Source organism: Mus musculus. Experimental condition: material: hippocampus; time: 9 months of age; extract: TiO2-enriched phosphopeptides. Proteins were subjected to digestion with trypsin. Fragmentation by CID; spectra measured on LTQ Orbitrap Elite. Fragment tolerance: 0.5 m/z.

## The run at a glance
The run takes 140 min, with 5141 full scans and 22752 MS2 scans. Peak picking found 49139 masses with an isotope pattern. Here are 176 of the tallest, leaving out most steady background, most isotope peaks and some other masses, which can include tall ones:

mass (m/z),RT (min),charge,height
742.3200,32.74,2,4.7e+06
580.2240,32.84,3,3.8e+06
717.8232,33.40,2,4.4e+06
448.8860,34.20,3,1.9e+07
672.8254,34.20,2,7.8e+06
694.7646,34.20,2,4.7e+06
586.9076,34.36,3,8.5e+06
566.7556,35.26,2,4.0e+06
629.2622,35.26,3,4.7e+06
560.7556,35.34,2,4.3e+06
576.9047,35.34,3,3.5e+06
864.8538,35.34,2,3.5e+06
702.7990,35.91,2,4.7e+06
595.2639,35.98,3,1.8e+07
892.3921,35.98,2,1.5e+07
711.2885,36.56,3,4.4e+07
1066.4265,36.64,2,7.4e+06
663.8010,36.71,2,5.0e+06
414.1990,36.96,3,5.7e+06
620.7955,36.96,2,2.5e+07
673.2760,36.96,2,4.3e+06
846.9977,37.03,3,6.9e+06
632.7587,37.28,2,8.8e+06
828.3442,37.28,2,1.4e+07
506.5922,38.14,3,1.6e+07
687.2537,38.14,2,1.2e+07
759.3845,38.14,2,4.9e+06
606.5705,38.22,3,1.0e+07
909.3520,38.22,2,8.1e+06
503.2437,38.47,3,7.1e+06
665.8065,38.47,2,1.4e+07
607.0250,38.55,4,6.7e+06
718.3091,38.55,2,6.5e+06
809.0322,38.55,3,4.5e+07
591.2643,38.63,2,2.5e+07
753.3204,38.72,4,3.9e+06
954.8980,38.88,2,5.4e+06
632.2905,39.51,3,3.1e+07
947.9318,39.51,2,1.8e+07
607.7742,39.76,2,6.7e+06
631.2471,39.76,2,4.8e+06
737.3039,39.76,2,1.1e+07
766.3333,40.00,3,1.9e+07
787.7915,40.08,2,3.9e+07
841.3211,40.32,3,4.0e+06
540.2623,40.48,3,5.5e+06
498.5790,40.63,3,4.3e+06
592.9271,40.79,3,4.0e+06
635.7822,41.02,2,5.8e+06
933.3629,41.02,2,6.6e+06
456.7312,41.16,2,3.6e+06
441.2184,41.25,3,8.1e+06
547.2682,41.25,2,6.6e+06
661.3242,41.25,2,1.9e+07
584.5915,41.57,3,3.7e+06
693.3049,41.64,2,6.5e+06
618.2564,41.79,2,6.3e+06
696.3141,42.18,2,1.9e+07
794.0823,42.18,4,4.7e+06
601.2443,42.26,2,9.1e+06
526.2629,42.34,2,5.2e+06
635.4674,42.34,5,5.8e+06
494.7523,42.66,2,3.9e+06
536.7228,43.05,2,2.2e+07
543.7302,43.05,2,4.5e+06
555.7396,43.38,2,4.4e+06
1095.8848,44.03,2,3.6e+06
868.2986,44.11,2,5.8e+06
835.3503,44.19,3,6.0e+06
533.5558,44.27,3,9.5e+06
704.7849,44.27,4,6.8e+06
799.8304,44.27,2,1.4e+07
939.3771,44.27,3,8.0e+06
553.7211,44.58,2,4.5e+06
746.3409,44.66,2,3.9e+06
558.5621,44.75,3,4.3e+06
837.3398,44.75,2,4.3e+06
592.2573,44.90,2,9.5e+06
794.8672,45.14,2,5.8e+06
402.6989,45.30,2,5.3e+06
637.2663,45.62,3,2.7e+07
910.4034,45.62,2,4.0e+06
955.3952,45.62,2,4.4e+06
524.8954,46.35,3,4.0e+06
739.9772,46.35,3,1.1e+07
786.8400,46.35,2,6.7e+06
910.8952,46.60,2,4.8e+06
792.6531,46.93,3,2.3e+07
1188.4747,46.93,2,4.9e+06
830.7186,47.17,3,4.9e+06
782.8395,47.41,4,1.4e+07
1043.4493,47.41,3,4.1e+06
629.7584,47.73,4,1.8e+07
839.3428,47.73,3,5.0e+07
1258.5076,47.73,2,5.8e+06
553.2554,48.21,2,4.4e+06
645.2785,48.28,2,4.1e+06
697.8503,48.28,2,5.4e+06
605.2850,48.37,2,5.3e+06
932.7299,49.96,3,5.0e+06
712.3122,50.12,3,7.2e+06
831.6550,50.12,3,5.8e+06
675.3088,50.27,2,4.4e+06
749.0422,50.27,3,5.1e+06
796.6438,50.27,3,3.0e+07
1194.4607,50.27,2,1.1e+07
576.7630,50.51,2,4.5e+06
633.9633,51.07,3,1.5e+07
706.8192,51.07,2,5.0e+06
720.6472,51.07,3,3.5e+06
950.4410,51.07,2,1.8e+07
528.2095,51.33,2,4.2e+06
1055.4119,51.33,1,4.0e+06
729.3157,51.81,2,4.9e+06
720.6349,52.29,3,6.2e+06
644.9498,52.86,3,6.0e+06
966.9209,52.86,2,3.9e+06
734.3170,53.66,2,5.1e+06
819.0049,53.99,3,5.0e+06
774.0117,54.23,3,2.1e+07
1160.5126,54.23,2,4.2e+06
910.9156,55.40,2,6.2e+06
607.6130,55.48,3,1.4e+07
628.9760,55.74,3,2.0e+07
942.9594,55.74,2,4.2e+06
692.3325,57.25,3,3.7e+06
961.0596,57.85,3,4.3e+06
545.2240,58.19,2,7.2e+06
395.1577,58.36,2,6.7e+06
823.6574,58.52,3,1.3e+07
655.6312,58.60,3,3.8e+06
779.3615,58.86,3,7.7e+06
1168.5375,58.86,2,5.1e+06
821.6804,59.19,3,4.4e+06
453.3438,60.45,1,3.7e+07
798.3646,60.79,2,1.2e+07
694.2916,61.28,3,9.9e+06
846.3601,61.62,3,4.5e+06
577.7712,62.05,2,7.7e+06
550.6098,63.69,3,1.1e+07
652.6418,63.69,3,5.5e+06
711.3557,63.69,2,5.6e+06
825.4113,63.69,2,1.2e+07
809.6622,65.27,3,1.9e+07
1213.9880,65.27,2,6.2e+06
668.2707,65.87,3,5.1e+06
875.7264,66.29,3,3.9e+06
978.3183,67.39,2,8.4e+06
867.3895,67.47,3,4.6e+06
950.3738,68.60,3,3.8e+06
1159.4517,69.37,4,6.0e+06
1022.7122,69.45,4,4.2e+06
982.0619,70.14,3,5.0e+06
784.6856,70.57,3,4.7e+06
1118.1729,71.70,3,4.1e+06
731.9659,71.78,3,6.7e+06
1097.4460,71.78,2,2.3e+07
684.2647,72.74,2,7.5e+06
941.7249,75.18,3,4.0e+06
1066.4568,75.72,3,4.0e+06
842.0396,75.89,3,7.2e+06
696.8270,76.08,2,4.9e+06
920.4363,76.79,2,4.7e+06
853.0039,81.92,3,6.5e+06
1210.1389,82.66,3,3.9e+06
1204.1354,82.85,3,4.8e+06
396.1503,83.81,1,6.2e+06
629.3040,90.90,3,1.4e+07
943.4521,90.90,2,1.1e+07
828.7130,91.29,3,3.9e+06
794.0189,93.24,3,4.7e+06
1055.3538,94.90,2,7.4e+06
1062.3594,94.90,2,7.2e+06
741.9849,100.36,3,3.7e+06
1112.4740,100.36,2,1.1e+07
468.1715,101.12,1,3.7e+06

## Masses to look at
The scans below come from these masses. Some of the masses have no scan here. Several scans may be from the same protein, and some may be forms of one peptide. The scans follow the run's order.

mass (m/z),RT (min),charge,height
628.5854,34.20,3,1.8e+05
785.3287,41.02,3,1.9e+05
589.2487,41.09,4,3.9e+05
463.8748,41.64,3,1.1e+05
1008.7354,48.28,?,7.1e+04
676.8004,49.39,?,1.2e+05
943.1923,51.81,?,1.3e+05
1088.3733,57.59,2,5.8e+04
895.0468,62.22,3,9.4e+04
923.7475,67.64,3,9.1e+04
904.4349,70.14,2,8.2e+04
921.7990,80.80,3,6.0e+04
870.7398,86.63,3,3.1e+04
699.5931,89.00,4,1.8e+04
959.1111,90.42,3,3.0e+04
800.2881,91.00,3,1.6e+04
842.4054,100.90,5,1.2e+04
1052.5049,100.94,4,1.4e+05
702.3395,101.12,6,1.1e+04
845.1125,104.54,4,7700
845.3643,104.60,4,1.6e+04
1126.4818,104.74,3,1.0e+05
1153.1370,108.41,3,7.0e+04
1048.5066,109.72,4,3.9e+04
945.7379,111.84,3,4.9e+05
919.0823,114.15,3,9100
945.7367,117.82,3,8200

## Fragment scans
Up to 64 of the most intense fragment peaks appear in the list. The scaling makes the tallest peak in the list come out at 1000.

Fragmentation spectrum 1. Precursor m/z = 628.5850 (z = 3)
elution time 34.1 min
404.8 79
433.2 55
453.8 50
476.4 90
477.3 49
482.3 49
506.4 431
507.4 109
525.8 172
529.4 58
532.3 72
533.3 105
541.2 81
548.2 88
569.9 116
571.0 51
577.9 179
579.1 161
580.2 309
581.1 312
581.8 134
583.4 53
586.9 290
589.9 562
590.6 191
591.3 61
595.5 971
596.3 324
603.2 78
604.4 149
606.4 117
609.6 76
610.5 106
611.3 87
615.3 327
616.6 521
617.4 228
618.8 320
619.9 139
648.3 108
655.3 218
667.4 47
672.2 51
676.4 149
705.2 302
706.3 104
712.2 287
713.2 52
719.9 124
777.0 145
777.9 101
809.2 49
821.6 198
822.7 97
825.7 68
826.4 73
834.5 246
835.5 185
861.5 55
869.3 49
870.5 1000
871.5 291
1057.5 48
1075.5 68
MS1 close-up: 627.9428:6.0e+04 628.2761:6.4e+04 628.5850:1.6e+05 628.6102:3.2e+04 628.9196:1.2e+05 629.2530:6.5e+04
Fragment assignments: 404.8 b(8)-H3PO4^2; 433.2 b(9)-H3PO4^2; 453.8 b(8)^2; 476.4 y(5) or b(10)-H3PO4^2; 482.3 b(9)^2; 525.8 b(10)^2; 533.3 y(6); 541.2 b(11)-H3PO4^2; 569.9 b(12)-H3PO4^2; 577.9 y(13)-H2O^2; 586.9 y(13)^2; 589.9 b(11)^2; 595.5 precursor-H3PO4^3; 615.3 y(14)^2; 618.8 b(12)^2; 648.3 y(7); 655.3 b(5); 676.4 b(13)^2; 705.2 y(8); 706.3 y(8) isotope; 712.2 b(6); 713.2 b(6) isotope; 777.0 b(17)-H3PO4^2; 809.2 b(7); 825.7 b(17)^2; 869.3 b(18)^2; 1075.5 y(12)
Peptide matches:
1. RDS[Phospho]SEGPPGSEGDGGGQSK [60%]
2. RDSS[Phospho]EGPPGSEGDGGGQSK [30%]
3. RDSSEGPPGS[Phospho]EGDGGGQSK [5%]
The site of the modification is ambiguous.
Source protein: SNF-related serine/threonine-protein kinase (Snrk, Q8VDU5)

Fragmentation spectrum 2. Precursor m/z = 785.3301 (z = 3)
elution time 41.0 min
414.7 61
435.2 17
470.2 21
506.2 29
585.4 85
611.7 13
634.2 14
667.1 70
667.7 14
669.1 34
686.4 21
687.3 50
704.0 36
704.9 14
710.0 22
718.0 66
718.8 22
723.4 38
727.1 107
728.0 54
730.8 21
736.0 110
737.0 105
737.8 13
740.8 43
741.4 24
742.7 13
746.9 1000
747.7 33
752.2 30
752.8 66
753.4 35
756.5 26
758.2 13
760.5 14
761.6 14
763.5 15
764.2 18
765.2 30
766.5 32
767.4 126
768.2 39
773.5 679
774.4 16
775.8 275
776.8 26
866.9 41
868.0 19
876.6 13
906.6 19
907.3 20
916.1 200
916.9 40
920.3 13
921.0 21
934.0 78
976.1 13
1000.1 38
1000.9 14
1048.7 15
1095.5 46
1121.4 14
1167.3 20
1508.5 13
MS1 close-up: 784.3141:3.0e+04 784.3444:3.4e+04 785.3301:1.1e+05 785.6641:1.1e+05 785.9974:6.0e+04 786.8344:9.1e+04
Fragment assignments: 414.7 y(7)^2; 470.2 y(4); 506.2 b(5)-H2O; 585.4 y(5) or y(10)^2; 667.1 y(17)^3; 723.4 y(6)-H2O; 741.4 y(6); 866.9 y(15)-H3PO4^2; 916.1 y(15)^2; 934.0 b(16)-H2O^2; 1000.1 y(17)^2; 1095.5 b(19)-H2O^2
Peptide matches:
1. EPEPAPPYHS[Phospho]PEDSRDHADK [90%]
2. EPEPAPPY[Phospho]HSPEDSRDHADK [5%]
The site of the modification is ambiguous.
Source protein: Potassium voltage-gated channel subfamily KQT member 2 (Kcnq2, Q9Z351)

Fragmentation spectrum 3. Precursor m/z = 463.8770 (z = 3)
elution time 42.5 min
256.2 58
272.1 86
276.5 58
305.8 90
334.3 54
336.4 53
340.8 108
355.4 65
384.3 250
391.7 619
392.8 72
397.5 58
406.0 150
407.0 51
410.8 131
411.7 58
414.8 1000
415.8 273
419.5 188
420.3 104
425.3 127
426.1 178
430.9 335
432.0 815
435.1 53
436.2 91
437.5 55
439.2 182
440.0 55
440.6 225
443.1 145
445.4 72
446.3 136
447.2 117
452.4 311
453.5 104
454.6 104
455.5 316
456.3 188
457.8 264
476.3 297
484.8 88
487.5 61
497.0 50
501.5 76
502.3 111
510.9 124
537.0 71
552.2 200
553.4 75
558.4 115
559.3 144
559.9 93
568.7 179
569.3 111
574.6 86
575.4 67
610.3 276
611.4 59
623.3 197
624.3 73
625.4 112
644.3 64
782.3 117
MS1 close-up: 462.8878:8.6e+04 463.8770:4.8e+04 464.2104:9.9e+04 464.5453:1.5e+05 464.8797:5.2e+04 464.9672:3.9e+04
Fragment assignments: 272.1 y(2) or b(2); 340.8 y(5)^2; 384.3 y(6)^2; 430.9 precursor-H3PO4^3; 439.2 y(3); 476.3 b(8)^2; 510.9 b(9)-H3PO4^2 or y(9)-H3PO4^2; 552.2 y(4); 559.9 b(9)^2 or y(9)^2; 623.3 b(5); 624.3 b(5) isotope
Peptide matches:
1. RDSTYSQLS[Phospho]PR [99%]
Source protein: Protein phosphatase 1 regulatory subunit 29 (Elfn2, Q68FM6)

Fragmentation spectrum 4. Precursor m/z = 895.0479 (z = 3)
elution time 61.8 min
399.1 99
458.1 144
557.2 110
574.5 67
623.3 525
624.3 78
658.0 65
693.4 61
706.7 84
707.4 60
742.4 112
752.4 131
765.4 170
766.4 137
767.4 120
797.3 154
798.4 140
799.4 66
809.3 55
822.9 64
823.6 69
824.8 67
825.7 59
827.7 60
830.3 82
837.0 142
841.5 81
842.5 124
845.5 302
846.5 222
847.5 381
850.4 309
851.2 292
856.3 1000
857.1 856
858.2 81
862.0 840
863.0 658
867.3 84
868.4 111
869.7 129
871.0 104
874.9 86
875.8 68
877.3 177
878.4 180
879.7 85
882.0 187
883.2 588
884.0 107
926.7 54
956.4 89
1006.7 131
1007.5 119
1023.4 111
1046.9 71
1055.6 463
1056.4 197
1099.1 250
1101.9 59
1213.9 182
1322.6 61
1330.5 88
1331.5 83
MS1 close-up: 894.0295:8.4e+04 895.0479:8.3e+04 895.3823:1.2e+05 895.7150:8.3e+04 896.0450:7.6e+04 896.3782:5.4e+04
Fragment assignments: 557.2 b(5)-NH3; 623.3 y(10)^2; 658.0 y(11)-H3PO4^2; 693.4 y(12)-H3PO4^2; 706.7 y(11)^2; 742.4 y(12)^2; 797.3 y(6); 847.5 y(14)^2; 862.0 precursor-H3PO4^3; 882.0 y(15)-H2O^2; 956.4 y(16)^2; 1006.7 y(18)-H3PO4^2 or y(17)^2; 1055.6 y(18)^2; 1099.1 y(19)^2; 1213.9 y(21)^2
Peptide matches:
1. QETQSPTMSPLAS[Phospho]PPSS[Phospho]PPHYQR [70%]
2. QETQSPTMSPLAS[Phospho]PPS[Phospho]SPPHYQR [25%]
The site of the modification is ambiguous.
Source protein: RalBP1-associated Eps domain-containing protein 2 (Reps2, Q80XA6)

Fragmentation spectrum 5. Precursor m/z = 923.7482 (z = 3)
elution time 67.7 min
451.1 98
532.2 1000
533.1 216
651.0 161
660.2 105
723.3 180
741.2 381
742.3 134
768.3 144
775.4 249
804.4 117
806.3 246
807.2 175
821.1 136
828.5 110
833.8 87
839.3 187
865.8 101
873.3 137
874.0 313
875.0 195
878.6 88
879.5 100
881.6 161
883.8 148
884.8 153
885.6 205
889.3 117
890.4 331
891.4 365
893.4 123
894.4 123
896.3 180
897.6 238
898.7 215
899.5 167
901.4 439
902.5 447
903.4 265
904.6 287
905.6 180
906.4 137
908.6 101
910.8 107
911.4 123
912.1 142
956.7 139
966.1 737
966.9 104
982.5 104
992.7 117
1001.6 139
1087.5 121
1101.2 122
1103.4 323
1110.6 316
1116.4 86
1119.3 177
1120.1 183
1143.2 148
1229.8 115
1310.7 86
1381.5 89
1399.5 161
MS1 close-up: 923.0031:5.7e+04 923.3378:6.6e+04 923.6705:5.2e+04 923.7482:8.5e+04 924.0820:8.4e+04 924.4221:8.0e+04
Fragment assignments: 532.2 y(4); 533.1 y(4) isotope; 660.2 y(5); 741.2 b(8)-H3PO4; 742.3 b(8)-H3PO4 isotope; 768.3 b(7); 775.4 b(16)-H2O^2; 804.4 y(7); 821.1 b(8)-H2O; 833.8 b(17)^2; 839.3 b(8); 889.3 y(17)^2; 901.4 y(8); 966.1 y(19)^2; 982.5 b(11)-H3PO4; 1001.6 y(20)^2; 1087.5 y(22)^2; 1103.4 y(10); 1110.6 b(23)-H2O^2; 1119.3 b(24)-H3PO4^2 or b(23)^2
Peptide matches:
1. TVS[Phospho]VEGDAPGSDLSTAVDSPGSQPPYR [65%]
2. T[Phospho]VSVEGDAPGSDLSTAVDSPGSQPPYR [20%]
The site of the modification is ambiguous.
Source protein: a variant or close relative of IQ motif and SEC7 domain-containing protein 2 (Iqsec2, Q5DU25)

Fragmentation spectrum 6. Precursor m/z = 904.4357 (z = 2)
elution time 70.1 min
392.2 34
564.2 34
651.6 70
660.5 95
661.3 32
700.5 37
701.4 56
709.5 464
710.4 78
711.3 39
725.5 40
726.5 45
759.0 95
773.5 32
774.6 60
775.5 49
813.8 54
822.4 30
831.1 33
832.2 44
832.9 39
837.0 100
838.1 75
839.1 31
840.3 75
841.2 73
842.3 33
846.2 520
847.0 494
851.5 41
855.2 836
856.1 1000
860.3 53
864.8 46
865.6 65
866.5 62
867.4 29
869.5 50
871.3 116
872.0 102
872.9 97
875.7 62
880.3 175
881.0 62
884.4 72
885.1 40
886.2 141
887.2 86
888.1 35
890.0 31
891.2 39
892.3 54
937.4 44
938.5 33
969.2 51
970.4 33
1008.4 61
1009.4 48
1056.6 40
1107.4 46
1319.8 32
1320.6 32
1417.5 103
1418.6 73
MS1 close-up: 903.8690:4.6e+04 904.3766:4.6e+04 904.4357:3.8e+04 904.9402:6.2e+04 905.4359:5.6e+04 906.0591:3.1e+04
Fragment assignments: 660.5 y(12)-H3PO4^2; 701.4 b(7); 709.5 y(12)^2; 759.0 y(13)^2; 773.5 y(7)-H3PO4; 855.2 precursor-H3PO4^2; 871.3 y(7); 937.4 b(9); 938.5 b(9) isotope; 1008.4 y(8); 1107.4 y(9); 1319.8 y(12)-H3PO4; 1417.5 y(12); 1418.6 y(12) isotope
Peptide matches:
1. SGFVPNVVHS[Phospho]SEEVIK [55%]
2. SGFVPNVVHSS[Phospho]EEVIK [45%]
The site of the modification is ambiguous.
Source protein: Ras-related protein Rab-39B (Rab39b, Q8BHC1)

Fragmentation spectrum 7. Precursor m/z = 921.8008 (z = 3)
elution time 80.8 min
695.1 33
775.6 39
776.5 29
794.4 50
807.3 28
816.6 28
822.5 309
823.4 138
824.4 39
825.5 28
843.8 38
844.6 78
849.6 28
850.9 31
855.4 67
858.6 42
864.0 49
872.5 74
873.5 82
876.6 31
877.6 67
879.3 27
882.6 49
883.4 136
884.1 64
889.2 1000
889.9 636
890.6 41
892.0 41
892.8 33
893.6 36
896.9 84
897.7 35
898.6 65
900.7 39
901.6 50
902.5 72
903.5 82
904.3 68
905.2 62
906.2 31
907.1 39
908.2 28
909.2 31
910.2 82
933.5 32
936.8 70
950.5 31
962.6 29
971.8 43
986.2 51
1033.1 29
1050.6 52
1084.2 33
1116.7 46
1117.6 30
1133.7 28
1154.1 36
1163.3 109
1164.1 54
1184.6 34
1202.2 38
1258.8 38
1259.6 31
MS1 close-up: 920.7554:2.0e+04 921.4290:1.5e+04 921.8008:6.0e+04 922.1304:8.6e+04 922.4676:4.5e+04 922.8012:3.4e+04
Fragment assignments: 794.4 b(8)-H3PO4; 822.5 y(7); 823.4 y(7) isotope; 858.6 b(16)-H3PO4^2; 873.5 b(23)^3; 889.2 precursor-H3PO4^3; 950.5 y(8); 1163.3 y(20)^2; 1184.6 y(10)
Peptide matches:
1. LSAS[Phospho]PQEVGKPYLESFQPNLHITK [75%]
2. LS[Phospho]ASPQEVGKPYLESFQPNLHITK [25%]
The site of the modification is ambiguous.
Source protein: Reticulon-4 (Rtn4, Q99P72)

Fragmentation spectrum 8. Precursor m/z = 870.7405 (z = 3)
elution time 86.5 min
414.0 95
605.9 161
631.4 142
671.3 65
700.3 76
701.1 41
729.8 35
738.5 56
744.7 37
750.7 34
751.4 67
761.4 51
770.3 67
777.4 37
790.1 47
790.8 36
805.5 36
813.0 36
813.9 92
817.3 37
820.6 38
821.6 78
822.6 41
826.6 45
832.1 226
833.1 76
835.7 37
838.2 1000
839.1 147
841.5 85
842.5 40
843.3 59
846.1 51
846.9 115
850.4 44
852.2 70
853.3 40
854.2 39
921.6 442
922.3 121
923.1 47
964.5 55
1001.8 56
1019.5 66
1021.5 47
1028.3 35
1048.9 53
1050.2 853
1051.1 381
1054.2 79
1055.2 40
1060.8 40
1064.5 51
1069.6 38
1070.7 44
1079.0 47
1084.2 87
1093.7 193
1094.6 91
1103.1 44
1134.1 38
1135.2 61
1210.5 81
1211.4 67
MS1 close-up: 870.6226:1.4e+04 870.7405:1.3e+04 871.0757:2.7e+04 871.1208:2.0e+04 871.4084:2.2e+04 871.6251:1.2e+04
Fragment assignments: 414.0 b(5)-H3PO4; 631.4 y(10)^2; 671.3 b(7)-H3PO4; 738.5 y(12)^2; 751.4 y(6); 838.2 precursor-H3PO4^3; 921.6 y(16)^2; 1050.2 y(18)^2; 1093.7 y(19)^2
Peptide matches:
1. S[Phospho]GSLSPC[Carbamidomethyl]PPGDTLPWNLPLHEQK [50%]
2. SGS[Phospho]LSPC[Carbamidomethyl]PPGDTLPWNLPLHEQK [20%]
3. SGSLS[Phospho]PC[Carbamidomethyl]PPGDTLPWNLPLHEQK [15%]
The site of the modification is ambiguous.
Source protein: Microtubule-actin cross-linking factor 1, isoforms 1/2/3/4 (Macf1, Q9QXZ0)

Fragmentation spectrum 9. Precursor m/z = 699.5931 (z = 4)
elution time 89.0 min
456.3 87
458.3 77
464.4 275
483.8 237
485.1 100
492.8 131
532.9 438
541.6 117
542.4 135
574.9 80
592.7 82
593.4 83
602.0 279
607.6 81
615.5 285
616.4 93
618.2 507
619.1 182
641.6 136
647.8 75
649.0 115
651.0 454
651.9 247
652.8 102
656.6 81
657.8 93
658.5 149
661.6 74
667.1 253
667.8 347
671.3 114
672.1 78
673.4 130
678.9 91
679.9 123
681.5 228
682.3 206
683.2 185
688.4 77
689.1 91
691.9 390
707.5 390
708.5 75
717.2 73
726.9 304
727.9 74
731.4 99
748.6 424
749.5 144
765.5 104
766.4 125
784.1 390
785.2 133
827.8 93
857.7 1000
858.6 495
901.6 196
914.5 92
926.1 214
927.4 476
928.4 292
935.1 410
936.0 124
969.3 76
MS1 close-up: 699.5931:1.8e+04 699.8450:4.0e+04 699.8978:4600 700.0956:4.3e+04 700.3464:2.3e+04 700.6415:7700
Fragment assignments: 492.8 b(10)-H3PO4^2; 602.0 b(12)-H3PO4^2; 615.5 b(11)^2; 618.2 y(6); 619.1 y(6) isotope; 651.0 b(12)^2; 658.5 b(13)-H3PO4^2; 691.9 y(14)^2; 707.5 b(13)^2; 731.4 y(7); 748.6 y(15)^2; 784.1 y(16)^2; 857.7 y(17)^2; 927.4 y(9); 928.4 y(9) isotope; 935.1 b(18)^2; 969.3 b(9)
Peptide matches:
1. RGSGS[Phospho]VDETLFALPAASEPVIPSSAEK [45%]
2. RGS[Phospho]GSVDETLFALPAASEPVIPSSAEK [40%]
3. RGSGSVDET[Phospho]LFALPAASEPVIPSSAEK [5%]
The site of the modification is ambiguous.
Source protein: Reticulon-4 (Rtn4, Q99P72)

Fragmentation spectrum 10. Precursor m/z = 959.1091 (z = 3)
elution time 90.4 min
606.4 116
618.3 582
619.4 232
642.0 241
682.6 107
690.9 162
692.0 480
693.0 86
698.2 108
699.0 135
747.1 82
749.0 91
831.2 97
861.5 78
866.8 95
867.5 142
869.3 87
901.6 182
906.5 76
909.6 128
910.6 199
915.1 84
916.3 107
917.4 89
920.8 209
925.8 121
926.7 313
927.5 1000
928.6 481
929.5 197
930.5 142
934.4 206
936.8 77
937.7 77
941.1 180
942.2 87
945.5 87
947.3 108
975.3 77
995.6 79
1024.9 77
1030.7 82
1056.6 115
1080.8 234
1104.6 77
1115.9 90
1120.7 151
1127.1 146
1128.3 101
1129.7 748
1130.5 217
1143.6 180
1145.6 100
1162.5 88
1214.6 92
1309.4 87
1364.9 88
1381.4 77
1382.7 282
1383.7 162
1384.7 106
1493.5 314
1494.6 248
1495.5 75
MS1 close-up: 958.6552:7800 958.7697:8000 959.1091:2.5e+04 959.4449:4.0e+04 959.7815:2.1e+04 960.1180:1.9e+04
Fragment assignments: 606.4 b(11)-H3PO4^2; 618.3 y(6); 619.4 y(6) isotope; 642.0 b(12)-H3PO4^2; 690.9 b(12)^2; 692.0 y(14)^2; 861.5 b(17)-H3PO4^2; 866.8 b(16)^2; 910.6 b(17)^2; 926.7 precursor-H3PO4^3; 927.5 y(9); 928.6 y(9) isotope; 975.3 b(18)^2; 995.6 y(19)-H2O^2; 1056.6 y(10); 1080.8 b(21)-H3PO4^2; 1120.7 b(21)-H2O^2; 1129.7 b(21)^2; 1143.6 y(11); 1162.5 b(10); 1214.6 y(12); 1309.4 b(11); 1382.7 y(14); 1383.7 y(14) isotope; 1493.5 b(13); 1494.6 b(13) isotope
Peptide matches:
1. RGSGS[Phospho]VDET[Phospho]LFALPAASEPVIPSSAEK [30%]
2. RGS[Phospho]GSVDET[Phospho]LFALPAASEPVIPSSAEK [30%]
3. RGS[Phospho]GS[Phospho]VDETLFALPAASEPVIPSSAEK [25%]
The site of the modification is ambiguous.
Source protein: Reticulon-4 (Rtn4, Q99P72)

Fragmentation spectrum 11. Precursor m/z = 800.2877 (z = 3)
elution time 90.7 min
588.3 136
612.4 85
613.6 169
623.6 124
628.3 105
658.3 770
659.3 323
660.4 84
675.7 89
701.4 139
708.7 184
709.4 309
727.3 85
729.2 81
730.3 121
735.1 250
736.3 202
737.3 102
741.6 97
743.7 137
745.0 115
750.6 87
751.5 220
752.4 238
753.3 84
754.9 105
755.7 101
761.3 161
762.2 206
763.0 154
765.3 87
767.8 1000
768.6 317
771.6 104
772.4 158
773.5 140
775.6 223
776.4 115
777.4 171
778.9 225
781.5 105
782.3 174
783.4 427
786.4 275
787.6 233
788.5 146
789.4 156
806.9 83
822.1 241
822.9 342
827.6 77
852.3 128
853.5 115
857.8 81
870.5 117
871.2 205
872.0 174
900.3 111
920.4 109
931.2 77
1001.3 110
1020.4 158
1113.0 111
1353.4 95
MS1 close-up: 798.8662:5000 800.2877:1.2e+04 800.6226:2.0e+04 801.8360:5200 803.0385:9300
Fragment assignments: 628.3 b(10)-H3PO4^2; 658.3 y(5); 659.3 y(5) isotope; 750.6 b(11)^2; 767.8 precursor-H3PO4^3; 781.5 y(12)^2; 786.4 y(6); 871.2 b(13)^2 or b(14)-H3PO4^2; 1001.3 b(7); 1113.0 b(17)^2; 1353.4 b(10)
Peptide matches:
1. LS[Phospho]DC[Carbamidomethyl]S[Phospho]DYS[Phospho]GQFLQPEAWR [50%]
2. LS[Phospho]DC[Carbamidomethyl]SDY[Phospho]S[Phospho]GQFLQPEAWR [20%]
3. LSDC[Carbamidomethyl]S[Phospho]DY[Phospho]S[Phospho]GQFLQPEAWR [15%]
4. LS[Phospho]DC[Carbamidomethyl]S[Phospho]DY[Phospho]SGQFLQPEAWR [5%]
The site of the modification is ambiguous.
Source protein: Voltage-dependent calcium channel gamma-7 subunit (Cacng7, P62956)

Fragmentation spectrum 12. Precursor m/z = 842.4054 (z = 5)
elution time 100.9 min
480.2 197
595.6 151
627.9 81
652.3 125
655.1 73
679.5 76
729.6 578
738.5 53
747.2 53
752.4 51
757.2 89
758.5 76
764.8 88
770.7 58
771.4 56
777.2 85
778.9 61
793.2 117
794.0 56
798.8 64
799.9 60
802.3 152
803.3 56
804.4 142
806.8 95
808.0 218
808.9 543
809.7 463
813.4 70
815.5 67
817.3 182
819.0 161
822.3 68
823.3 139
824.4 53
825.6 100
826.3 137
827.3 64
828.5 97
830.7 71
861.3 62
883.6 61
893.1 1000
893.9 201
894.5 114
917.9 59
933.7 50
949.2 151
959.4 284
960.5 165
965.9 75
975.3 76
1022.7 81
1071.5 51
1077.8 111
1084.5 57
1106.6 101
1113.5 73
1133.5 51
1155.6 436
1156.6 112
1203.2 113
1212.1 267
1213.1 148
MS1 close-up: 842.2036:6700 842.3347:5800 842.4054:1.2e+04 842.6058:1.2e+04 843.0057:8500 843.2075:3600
Fragment assignments: 480.2 y(8)^2; 627.9 b(11)^2; 652.3 y(5); 826.3 b(7); 827.3 b(7) isotope; 893.1 y(17)^2; 959.4 y(8); 960.5 y(8) isotope; 1084.5 b(9); 1106.6 y(9); 1155.6 b(10) or b(21)^2; 1212.1 b(22)^2
Peptide matches:
1. SQQQKPEEEAVSSSQS[Phospho]PTATEIPGPLGSGLM[Oxidation]PPLPFFNK as its M+1 isotope [50%]
2. SQQQKPEEEAVS[Phospho]SSQSPTATEIPGPLGSGLM[Oxidation]PPLPFFNK as its M+1 isotope [10%]
3. SQQQKPEEEAVSS[Phospho]SQSPTATEIPGPLGSGLM[Oxidation]PPLPFFNK as its M+1 isotope [10%]
4. SQQQKPEEEAVSSS[Phospho]QSPTATEIPGPLGSGLM[Oxidation]PPLPFFNK as its M+1 isotope [10%]
5. other [20%]
The site of the modification is ambiguous.
Source protein: Reticulon-1 (Rtn1, Q8K0T0), if the peptide is right

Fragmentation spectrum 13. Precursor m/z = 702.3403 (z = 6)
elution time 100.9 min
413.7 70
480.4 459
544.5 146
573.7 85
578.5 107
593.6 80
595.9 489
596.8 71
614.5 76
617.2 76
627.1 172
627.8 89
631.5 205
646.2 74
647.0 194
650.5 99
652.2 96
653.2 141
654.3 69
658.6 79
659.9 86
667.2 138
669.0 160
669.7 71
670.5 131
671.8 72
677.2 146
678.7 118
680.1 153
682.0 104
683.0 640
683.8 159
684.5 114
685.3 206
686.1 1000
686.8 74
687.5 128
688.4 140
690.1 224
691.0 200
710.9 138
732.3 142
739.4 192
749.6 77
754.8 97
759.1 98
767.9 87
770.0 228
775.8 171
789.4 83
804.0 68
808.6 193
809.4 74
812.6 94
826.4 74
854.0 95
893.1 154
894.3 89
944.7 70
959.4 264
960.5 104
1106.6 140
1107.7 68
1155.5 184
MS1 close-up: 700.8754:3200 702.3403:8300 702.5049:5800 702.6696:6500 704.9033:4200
Fragment assignments: 413.7 b(7)^2; 480.4 y(8)^2; 578.5 b(10)^2; 627.8 b(11)^2; 652.2 y(5); 686.1 precursor-H3PO4^6; 710.9 y(13)^2; 826.4 b(7); 893.1 y(17)^2; 959.4 y(8); 960.5 y(8) isotope; 1106.6 y(9) or b(21)-H3PO4^2; 1155.5 b(10) or b(21)^2
Peptide matches:
1. SQQQKPEEEAVSSSQS[Phospho]PTATEIPGPLGSGLM[Oxidation]PPLPFFNK as its M+2 isotope [45%]
2. SQQQKPEEEAVS[Phospho]SSQSPTATEIPGPLGSGLM[Oxidation]PPLPFFNK as its M+2 isotope [15%]
3. SQQQKPEEEAVSS[Phospho]SQSPTATEIPGPLGSGLM[Oxidation]PPLPFFNK as its M+2 isotope [10%]
4. SQQQKPEEEAVSSS[Phospho]QSPTATEIPGPLGSGLM[Oxidation]PPLPFFNK as its M+2 isotope [10%]
5. other [20%]
The site of the modification is ambiguous.
Source protein: Reticulon-1 (Rtn1, Q8K0T0), if the peptide is right

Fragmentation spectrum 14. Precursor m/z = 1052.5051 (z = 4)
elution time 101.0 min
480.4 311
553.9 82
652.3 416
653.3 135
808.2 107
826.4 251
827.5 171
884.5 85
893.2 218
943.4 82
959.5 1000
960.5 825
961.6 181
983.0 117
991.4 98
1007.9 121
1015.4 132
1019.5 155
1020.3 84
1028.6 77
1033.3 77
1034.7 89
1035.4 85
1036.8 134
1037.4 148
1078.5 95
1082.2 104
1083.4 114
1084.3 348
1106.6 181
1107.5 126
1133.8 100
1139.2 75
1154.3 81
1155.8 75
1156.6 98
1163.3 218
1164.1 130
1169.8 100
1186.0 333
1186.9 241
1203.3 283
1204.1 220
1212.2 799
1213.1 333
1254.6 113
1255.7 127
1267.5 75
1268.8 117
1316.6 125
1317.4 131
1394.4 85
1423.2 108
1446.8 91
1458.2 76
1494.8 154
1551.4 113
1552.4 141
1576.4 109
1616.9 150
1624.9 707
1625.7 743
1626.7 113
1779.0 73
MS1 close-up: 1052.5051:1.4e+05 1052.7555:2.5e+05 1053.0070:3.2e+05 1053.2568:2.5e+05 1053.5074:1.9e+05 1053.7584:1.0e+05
Fragment assignments: 480.4 y(8)^2; 553.9 y(9)^2; 652.3 y(5); 653.3 y(5) isotope; 826.4 b(7); 827.5 b(7) isotope; 893.2 y(17)^2; 959.5 y(8); 991.4 b(19)-H3PO4^2; 1084.3 b(9); 1106.6 y(9) or b(21)-H3PO4^2; 1155.8 b(21)^2; 1163.3 b(22)-H3PO4^2; 1212.2 b(22)^2; 1254.6 b(11); 1394.4 b(26)^2; 1494.8 b(29)^2; 1551.4 b(30)^2; 1624.9 b(31)^2
Peptide matches:
1. SQQQKPEEEAVSSSQS[Phospho]PTATEIPGPLGSGLM[Oxidation]PPLPFFNK [50%]
2. SQQQKPEEEAVSS[Phospho]SQSPTATEIPGPLGSGLM[Oxidation]PPLPFFNK [10%]
3. SQQQKPEEEAVS[Phospho]SSQSPTATEIPGPLGSGLM[Oxidation]PPLPFFNK [10%]
4. SQQQKPEEEAVSSS[Phospho]QSPTATEIPGPLGSGLM[Oxidation]PPLPFFNK [10%]
5. other [20%]
The site of the modification is ambiguous.
Source protein: Reticulon-1 (Rtn1, Q8K0T0), if the peptide is right

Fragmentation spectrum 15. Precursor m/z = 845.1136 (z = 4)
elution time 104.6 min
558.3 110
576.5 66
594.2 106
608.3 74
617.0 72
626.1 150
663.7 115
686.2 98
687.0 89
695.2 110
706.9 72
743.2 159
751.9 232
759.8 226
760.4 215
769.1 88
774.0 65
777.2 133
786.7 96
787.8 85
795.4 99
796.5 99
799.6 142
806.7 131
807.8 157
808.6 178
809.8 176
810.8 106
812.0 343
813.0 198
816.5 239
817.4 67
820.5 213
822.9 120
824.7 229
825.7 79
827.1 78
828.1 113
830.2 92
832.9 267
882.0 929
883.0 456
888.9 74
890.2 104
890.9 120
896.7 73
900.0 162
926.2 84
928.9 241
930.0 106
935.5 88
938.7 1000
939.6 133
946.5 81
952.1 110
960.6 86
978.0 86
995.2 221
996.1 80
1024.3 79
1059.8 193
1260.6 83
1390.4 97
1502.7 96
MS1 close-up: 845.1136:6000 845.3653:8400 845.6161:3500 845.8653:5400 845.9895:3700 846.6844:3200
Fragment assignments: 594.2 b(5); 626.1 y(16)^3; 706.9 y(18)^3; 759.8 b(14)-H3PO4^2 or y(13)^2; 808.6 b(14)^2; 824.7 y(14)^2; 882.0 y(15)^2; 900.0 y(23)^3; 938.7 y(16)^2; 978.0 y(25)^3; 995.2 y(17)^2 or b(17)-H2O^2; 1059.8 y(18)^2; 1260.6 b(11); 1502.7 b(13)
Peptide matches:
1. ESETFSDSS[Phospho]PIEIIDEFPTFVSAKDDS[Phospho]PK [35%]
2. ESETFSDSS[Phospho]PIEIIDEFPT[Phospho]FVSAKDDSPK [20%]
3. ESETFSDS[Phospho]SPIEIIDEFPTFVSAKDDS[Phospho]PK [10%]
4. ESETFSDSS[Phospho]PIEIIDEFPTFVS[Phospho]AKDDSPK [10%]
5. other [25%]
The site of the modification is ambiguous.
Source protein: Reticulon-4 (Rtn4, Q99P72), if the peptide is right

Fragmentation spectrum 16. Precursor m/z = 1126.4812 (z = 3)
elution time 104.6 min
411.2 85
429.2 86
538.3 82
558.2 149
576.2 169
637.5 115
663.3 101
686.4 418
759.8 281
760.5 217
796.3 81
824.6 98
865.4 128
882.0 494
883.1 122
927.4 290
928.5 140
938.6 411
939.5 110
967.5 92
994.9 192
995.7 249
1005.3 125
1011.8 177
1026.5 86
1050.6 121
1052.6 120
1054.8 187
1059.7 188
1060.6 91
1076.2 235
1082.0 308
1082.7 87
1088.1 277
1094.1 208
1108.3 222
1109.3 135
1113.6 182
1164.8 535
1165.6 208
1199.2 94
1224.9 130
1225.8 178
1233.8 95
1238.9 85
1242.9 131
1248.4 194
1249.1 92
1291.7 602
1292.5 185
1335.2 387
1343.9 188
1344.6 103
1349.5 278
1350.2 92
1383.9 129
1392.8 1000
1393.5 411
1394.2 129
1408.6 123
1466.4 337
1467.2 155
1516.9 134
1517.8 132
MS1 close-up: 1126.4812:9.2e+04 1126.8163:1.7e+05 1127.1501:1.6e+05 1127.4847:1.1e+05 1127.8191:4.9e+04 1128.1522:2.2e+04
Fragment assignments: 411.2 y(3); 429.2 b(4)-H2O; 576.2 b(5)-H2O; 663.3 b(6)-H2O; 686.4 y(12)^2; 759.8 y(13)^2 or b(14)-H3PO4^2; 796.3 b(7); 824.6 y(14)^2; 865.4 b(8)-H2O; 882.0 y(15)^2; 927.4 y(8); 938.6 y(16)^2; 994.9 y(17)^2 or b(17)-H2O^2; 1026.5 y(9); 1052.6 b(18)^2; 1059.7 y(18)^2; 1164.8 y(20)^2; 1199.2 y(21)-H3PO4^2; 1242.9 y(22)-H3PO4^2; 1248.4 y(21)^2; 1291.7 y(22)^2; 1343.9 y(24)-H3PO4^2; 1349.5 y(23)^2; 1392.8 y(24)^2; 1466.4 y(25)^2; 1516.9 y(26)^2
Peptide matches:
1. ESETFSDSS[Phospho]PIEIIDEFPTFVSAKDDS[Phospho]PK [80%]
2. ESETFSDSS[Phospho]PIEIIDEFPTFVS[Phospho]AKDDSPK [10%]
The site of the modification is ambiguous.
Source protein: Reticulon-4 (Rtn4, Q99P72)

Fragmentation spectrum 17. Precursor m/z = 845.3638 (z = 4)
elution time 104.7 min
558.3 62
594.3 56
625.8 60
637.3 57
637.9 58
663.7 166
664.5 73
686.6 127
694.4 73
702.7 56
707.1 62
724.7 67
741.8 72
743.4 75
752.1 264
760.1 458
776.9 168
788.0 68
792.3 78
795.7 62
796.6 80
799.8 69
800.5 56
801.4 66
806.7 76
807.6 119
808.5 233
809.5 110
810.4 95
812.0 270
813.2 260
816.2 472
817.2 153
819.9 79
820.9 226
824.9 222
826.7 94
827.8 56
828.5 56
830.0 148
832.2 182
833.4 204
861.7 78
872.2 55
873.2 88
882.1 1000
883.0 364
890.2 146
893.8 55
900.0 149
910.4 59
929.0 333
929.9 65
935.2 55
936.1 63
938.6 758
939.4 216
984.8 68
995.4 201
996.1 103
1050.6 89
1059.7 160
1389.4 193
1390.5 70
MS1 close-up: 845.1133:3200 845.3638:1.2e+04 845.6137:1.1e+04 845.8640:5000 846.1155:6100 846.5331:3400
Fragment assignments: 594.3 b(5); 637.3 y(12)-H3PO4^2; 760.1 y(13)^2; 776.9 y(20)^3; 808.5 b(14)^2; 820.9 precursor-H3PO4^4; 882.1 y(15)^2; 900.0 y(23)^3; 910.4 y(8)-NH3; 929.0 y(24)^3; 938.6 y(16)^2; 1050.6 y(18)-H2O^2 or b(9); 1059.7 y(18)^2; 1389.4 b(12); 1390.5 b(12) isotope
Peptide matches:
1. ESETFSDSS[Phospho]PIEIIDEFPTFVSAKDDS[Phospho]PK as its M+1 isotope [50%]
2. ESETFSDS[Phospho]SPIEIIDEFPTFVSAKDDS[Phospho]PK as its M+1 isotope [15%]
3. ESETFS[Phospho]DSSPIEIIDEFPTFVSAKDDS[Phospho]PK as its M+1 isotope [10%]
4. other [25%]
The site of the modification is ambiguous.
Source protein: Reticulon-4 (Rtn4, Q99P72), if the peptide is right

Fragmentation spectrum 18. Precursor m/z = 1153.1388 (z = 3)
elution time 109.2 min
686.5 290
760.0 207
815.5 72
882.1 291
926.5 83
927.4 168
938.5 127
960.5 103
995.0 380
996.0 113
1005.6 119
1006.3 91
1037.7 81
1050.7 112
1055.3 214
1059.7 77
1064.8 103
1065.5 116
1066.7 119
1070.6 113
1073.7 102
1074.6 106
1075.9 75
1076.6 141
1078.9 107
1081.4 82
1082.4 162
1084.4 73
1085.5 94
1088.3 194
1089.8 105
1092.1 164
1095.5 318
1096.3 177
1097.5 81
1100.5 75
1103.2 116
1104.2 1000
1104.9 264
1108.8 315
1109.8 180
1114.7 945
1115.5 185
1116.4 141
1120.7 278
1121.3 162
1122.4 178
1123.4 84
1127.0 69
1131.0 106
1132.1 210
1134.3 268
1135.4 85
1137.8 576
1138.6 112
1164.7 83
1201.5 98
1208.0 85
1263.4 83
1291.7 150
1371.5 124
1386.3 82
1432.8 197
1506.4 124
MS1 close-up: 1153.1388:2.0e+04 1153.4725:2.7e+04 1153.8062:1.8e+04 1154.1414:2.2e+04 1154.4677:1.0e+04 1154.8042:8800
Fragment assignments: 686.5 y(12)^2 or b(12)-H3PO4^2; 760.0 y(13)^2; 815.5 y(14)-H2O^2; 882.1 y(15)^2; 927.4 y(8); 938.5 y(16)^2; 995.0 y(17)^2 or b(17)-H3PO4^2; 1059.7 y(18)^2; 1120.7 precursor-H3PO4^3; 1164.7 y(20)^2; 1291.7 y(22)^2; 1371.5 b(12)-H3PO4 or y(12); 1432.8 y(24)^2; 1506.4 y(25)^2
Peptide matches:
1. ESETFS[Phospho]DSS[Phospho]PIEIIDEFPTFVSAKDDS[Phospho]PK [20%]
2. ESETFS[Phospho]DS[Phospho]SPIEIIDEFPTFVSAKDDS[Phospho]PK [15%]
3. ES[Phospho]ETFSDSS[Phospho]PIEIIDEFPTFVSAKDDS[Phospho]PK [10%]
4. ES[Phospho]ETFSDS[Phospho]SPIEIIDEFPTFVSAKDDS[Phospho]PK [10%]
5. other [45%]
The site of the modification is ambiguous.
Source protein: Reticulon-4 (Rtn4, Q99P72), if the peptide is right

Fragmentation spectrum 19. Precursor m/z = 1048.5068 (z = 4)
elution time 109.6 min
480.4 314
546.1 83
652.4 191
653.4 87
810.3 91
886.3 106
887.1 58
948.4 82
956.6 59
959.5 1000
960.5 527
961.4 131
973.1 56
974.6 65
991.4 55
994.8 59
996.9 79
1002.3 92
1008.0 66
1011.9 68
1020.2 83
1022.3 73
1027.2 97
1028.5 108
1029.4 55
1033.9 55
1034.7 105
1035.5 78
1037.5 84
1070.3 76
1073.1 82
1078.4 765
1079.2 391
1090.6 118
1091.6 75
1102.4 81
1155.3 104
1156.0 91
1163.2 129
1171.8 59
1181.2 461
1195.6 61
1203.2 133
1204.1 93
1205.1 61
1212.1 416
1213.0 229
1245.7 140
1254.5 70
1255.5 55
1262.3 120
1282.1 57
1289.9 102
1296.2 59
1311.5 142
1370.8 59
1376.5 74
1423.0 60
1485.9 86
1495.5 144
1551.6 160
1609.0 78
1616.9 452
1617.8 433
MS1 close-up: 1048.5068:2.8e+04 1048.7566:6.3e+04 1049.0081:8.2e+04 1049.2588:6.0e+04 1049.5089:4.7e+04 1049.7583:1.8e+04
Fragment assignments: 480.4 y(8)^2; 546.1 y(9)^2; 652.4 y(5); 653.4 y(5) isotope; 959.5 y(8); 960.5 y(8) isotope; 991.4 b(19)-H3PO4^2; 1090.6 y(9); 1091.6 y(9) isotope; 1156.0 b(21)^2; 1163.2 b(22)-H3PO4^2; 1203.2 b(22)-H2O^2; 1212.1 b(22)^2; 1254.5 b(11); 1255.5 b(11) isotope; 1289.9 y(25)-H3PO4^2; 1485.9 b(29)-H2O^2; 1551.6 b(30)^2; 1616.9 b(31)^2
Peptide matches:
1. SQQQKPEEEAVSSSQS[Phospho]PTATEIPGPLGSGLMPPLPFFNK [45%]
2. SQQQKPEEEAVSSS[Phospho]QSPTATEIPGPLGSGLMPPLPFFNK [10%]
3. SQQQKPEEEAVSS[Phospho]SQSPTATEIPGPLGSGLMPPLPFFNK [10%]
4. SQQQKPEEEAVS[Phospho]SSQSPTATEIPGPLGSGLMPPLPFFNK [10%]
5. other [25%]
The site of the modification is ambiguous.
Source protein: Reticulon-1 (Rtn1, Q8K0T0), if the peptide is right

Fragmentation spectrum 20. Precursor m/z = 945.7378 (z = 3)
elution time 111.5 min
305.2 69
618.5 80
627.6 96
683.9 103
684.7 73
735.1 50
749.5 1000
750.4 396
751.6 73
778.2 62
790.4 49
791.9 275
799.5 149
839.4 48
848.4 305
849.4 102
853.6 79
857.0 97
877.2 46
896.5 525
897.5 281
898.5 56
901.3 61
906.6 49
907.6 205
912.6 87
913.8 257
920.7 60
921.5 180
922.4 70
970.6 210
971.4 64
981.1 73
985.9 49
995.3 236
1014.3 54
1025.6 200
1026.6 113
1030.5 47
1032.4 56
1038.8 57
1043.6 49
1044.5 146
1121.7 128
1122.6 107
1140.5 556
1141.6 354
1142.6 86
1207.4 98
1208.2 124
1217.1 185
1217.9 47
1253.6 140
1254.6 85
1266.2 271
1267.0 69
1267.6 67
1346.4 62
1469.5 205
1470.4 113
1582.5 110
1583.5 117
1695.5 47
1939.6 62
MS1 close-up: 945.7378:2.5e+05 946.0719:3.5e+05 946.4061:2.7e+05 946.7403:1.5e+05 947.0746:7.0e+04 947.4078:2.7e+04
Fragment assignments: 305.2 y(3); 627.6 y(11)^2; 683.9 y(12)^2; 749.5 y(7); 750.4 y(7) isotope; 778.2 b(7)-H2O; 791.9 b(13)^2; 799.5 b(14)-H3PO4^2; 839.4 b(14)-H2O^2; 848.4 b(14)^2; 853.6 y(15)^2; 857.0 b(15)-H3PO4^2; 896.5 y(8); 897.5 y(8) isotope; 921.5 b(16)-H3PO4^2; 970.6 b(16)^2; 995.3 b(17)-H3PO4^2; 1025.6 y(9); 1026.6 y(9) isotope; 1032.4 b(9)-H3PO4; 1043.6 b(18)-H3PO4^2; 1121.7 y(19)^2; 1140.5 y(10); 1141.6 y(10) isotope; 1253.6 y(11); 1254.6 y(11) isotope; 1266.2 b(21)^2; 1469.5 b(12); 1470.4 b(12) isotope; 1582.5 b(13); 1583.5 b(13) isotope; 1939.6 b(16)
Peptide matches:
1. ESETFSDS[Phospho]S[Phospho]PIEIIDEFPTFVSAK [45%]
2. ESETFS[Phospho]DSS[Phospho]PIEIIDEFPTFVSAK [20%]
3. ES[Phospho]ETFSDSS[Phospho]PIEIIDEFPTFVSAK [10%]
4. ESETFS[Phospho]DS[Phospho]SPIEIIDEFPTFVSAK [5%]
5. other [20%]
The site of the modification is ambiguous.
Source protein: Reticulon-4 (Rtn4, Q99P72), if the peptide is right

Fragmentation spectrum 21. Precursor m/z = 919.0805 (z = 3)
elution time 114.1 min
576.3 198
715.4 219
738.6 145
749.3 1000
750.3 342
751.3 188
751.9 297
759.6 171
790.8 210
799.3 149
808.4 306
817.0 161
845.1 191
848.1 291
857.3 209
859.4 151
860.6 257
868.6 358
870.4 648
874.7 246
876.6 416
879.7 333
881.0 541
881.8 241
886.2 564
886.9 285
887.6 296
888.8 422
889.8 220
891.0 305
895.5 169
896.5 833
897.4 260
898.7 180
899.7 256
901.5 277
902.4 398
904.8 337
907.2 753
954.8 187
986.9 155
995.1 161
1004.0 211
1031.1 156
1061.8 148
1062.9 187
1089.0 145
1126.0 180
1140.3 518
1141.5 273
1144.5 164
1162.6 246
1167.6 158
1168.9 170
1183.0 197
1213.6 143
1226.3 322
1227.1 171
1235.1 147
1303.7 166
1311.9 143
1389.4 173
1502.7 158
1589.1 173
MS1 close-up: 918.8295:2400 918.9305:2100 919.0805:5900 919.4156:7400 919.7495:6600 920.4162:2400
Fragment assignments: 749.3 y(7); 750.3 y(7) isotope; 751.9 b(13)^2; 759.6 b(14)-H3PO4^2; 799.3 b(14)-H2O^2; 808.4 b(14)^2; 817.0 b(15)-H3PO4^2; 886.2 precursor-H3PO4^3; 896.5 y(8); 897.4 y(8) isotope; 954.8 b(17)-H3PO4^2; 1004.0 b(17)^2; 1140.3 y(10); 1167.6 b(20)-H2O^2; 1226.3 b(21)^2; 1389.4 b(12); 1502.7 b(13)
Peptide matches:
1. ESETFSDSS[Phospho]PIEIIDEFPTFVSAK [45%]
2. ESETFS[Phospho]DSSPIEIIDEFPTFVSAK [15%]
3. ESETFSDS[Phospho]SPIEIIDEFPTFVSAK [15%]
4. ES[Phospho]ETFSDSSPIEIIDEFPTFVSAK [5%]
5. other [20%]
The site of the modification is ambiguous.
Source protein: Reticulon-4 (Rtn4, Q99P72)

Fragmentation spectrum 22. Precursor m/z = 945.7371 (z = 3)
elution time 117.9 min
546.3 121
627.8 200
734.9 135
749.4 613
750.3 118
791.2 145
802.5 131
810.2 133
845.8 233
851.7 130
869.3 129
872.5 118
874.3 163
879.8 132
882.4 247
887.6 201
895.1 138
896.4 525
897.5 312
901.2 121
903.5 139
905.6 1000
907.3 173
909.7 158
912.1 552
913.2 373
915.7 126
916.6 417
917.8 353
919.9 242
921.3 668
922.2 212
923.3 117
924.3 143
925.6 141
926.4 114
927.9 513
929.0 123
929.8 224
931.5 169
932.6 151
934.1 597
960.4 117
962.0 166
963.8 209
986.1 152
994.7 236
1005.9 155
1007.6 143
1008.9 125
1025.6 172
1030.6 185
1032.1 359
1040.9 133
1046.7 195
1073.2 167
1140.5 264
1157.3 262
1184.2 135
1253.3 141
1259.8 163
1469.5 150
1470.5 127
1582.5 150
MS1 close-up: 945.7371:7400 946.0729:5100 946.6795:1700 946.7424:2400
Fragment assignments: 749.4 y(7); 750.3 y(7) isotope; 896.4 y(8); 897.5 y(8) isotope; 905.6 b(15)^2; 921.3 b(16)-H3PO4^2; 931.5 y(17)-H3PO4^2; 1007.6 y(9)-H2O; 1025.6 y(9); 1140.5 y(10); 1469.5 b(12); 1470.5 b(12) isotope; 1582.5 b(13)
Peptide matches:
1. ES[Phospho]ETFSDSS[Phospho]PIEIIDEFPTFVSAK [30%]
2. ESETFS[Phospho]DSS[Phospho]PIEIIDEFPTFVSAK [20%]
3. ESET[Phospho]FSDSS[Phospho]PIEIIDEFPTFVSAK [15%]
4. ES[Phospho]ETFSDS[Phospho]SPIEIIDEFPTFVSAK [5%]
5. other [30%]
The site of the modification is ambiguous.
Source protein: Reticulon-4 (Rtn4, Q99P72), if the peptide is right

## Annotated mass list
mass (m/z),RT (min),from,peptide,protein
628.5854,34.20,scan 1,RDS[Phospho]SEGPPGSEGDGGGQSK (site uncertain),Snrk
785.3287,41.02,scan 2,EPEPAPPYHS[Phospho]PEDSRDHADK (site uncertain),Kcnq2
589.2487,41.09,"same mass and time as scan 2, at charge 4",EPEPAPPYHS[Phospho]PEDSRDHADK (site uncertain),Kcnq2
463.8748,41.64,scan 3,RDSTYSQLS[Phospho]PR,Elfn2
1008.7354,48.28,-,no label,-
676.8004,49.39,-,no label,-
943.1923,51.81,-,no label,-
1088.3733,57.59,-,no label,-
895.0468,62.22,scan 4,QETQSPTMSPLAS[Phospho]PPSS[Phospho]PPHYQR (site uncertain),Reps2
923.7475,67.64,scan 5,TVS[Phospho]VEGDAPGSDLSTAVDSPGSQPPYR (site uncertain),a variant or close relative of Iqsec2
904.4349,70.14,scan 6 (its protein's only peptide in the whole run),SGFVPNVVHS[Phospho]SEEVIK (site uncertain),Rab39b (rests on one peptide)
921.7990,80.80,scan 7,LSAS[Phospho]PQEVGKPYLESFQPNLHITK (site uncertain),Rtn4
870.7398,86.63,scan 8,S[Phospho]GSLSPC[Carbamidomethyl]PPGDTLPWNLPLHEQK (site uncertain),Macf1
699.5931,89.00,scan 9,RGSGS[Phospho]VDETLFALPAASEPVIPSSAEK (site uncertain),Rtn4
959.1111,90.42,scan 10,RGSGS[Phospho]VDET[Phospho]LFALPAASEPVIPSSAEK (site uncertain),Rtn4
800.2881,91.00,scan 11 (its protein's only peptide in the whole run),LS[Phospho]DC[Carbamidomethyl]S[Phospho]DYS[Phospho]GQFLQPEAWR (site uncertain),Cacng7 (rests on one peptide)
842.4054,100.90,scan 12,SQQQKPEEEAVSSSQS[Phospho]PTATEIPGPLGSGLM[Oxidation]PPLPFFNK as its M+1 isotope (only a guess),"Rtn1, if the peptide is right"
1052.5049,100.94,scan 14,SQQQKPEEEAVSSSQS[Phospho]PTATEIPGPLGSGLM[Oxidation]PPLPFFNK (uncertain),"Rtn1, if the peptide is right"
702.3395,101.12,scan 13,SQQQKPEEEAVSSSQS[Phospho]PTATEIPGPLGSGLM[Oxidation]PPLPFFNK as its M+2 isotope (only a guess),"Rtn1, if the peptide is right"
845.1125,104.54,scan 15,ESETFSDSS[Phospho]PIEIIDEFPTFVSAKDDS[Phospho]PK (only a guess),"Rtn4, if the peptide is right"
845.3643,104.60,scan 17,ESETFSDSS[Phospho]PIEIIDEFPTFVSAKDDS[Phospho]PK as its M+1 isotope (uncertain),"Rtn4, if the peptide is right"
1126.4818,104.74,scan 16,ESETFSDSS[Phospho]PIEIIDEFPTFVSAKDDS[Phospho]PK (site uncertain),Rtn4
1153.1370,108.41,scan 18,ESETFS[Phospho]DSS[Phospho]PIEIIDEFPTFVSAKDDS[Phospho]PK (only a guess),"Rtn4, if the peptide is right"
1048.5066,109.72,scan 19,SQQQKPEEEAVSSSQS[Phospho]PTATEIPGPLGSGLMPPLPFFNK (only a guess),"Rtn1, if the peptide is right"
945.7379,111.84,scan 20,ESETFSDS[Phospho]S[Phospho]PIEIIDEFPTFVSAK (only a guess),"Rtn4, if the peptide is right"
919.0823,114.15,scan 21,ESETFSDSS[Phospho]PIEIIDEFPTFVSAK (site uncertain),Rtn4
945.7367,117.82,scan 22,ES[Phospho]ETFSDSS[Phospho]PIEIIDEFPTFVSAK (only a guess),"Rtn4, if the peptide is right"

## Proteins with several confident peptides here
- Scans 7, 9, 10, 16 and 21: 4 peptides of Reticulon-4 (Rtn4, Q99P72). These scans cover residues 163-189, 765-788 and 831-859 of its 1162 residues. Scans 15, 17, 18, 20 and 22 may belong here too.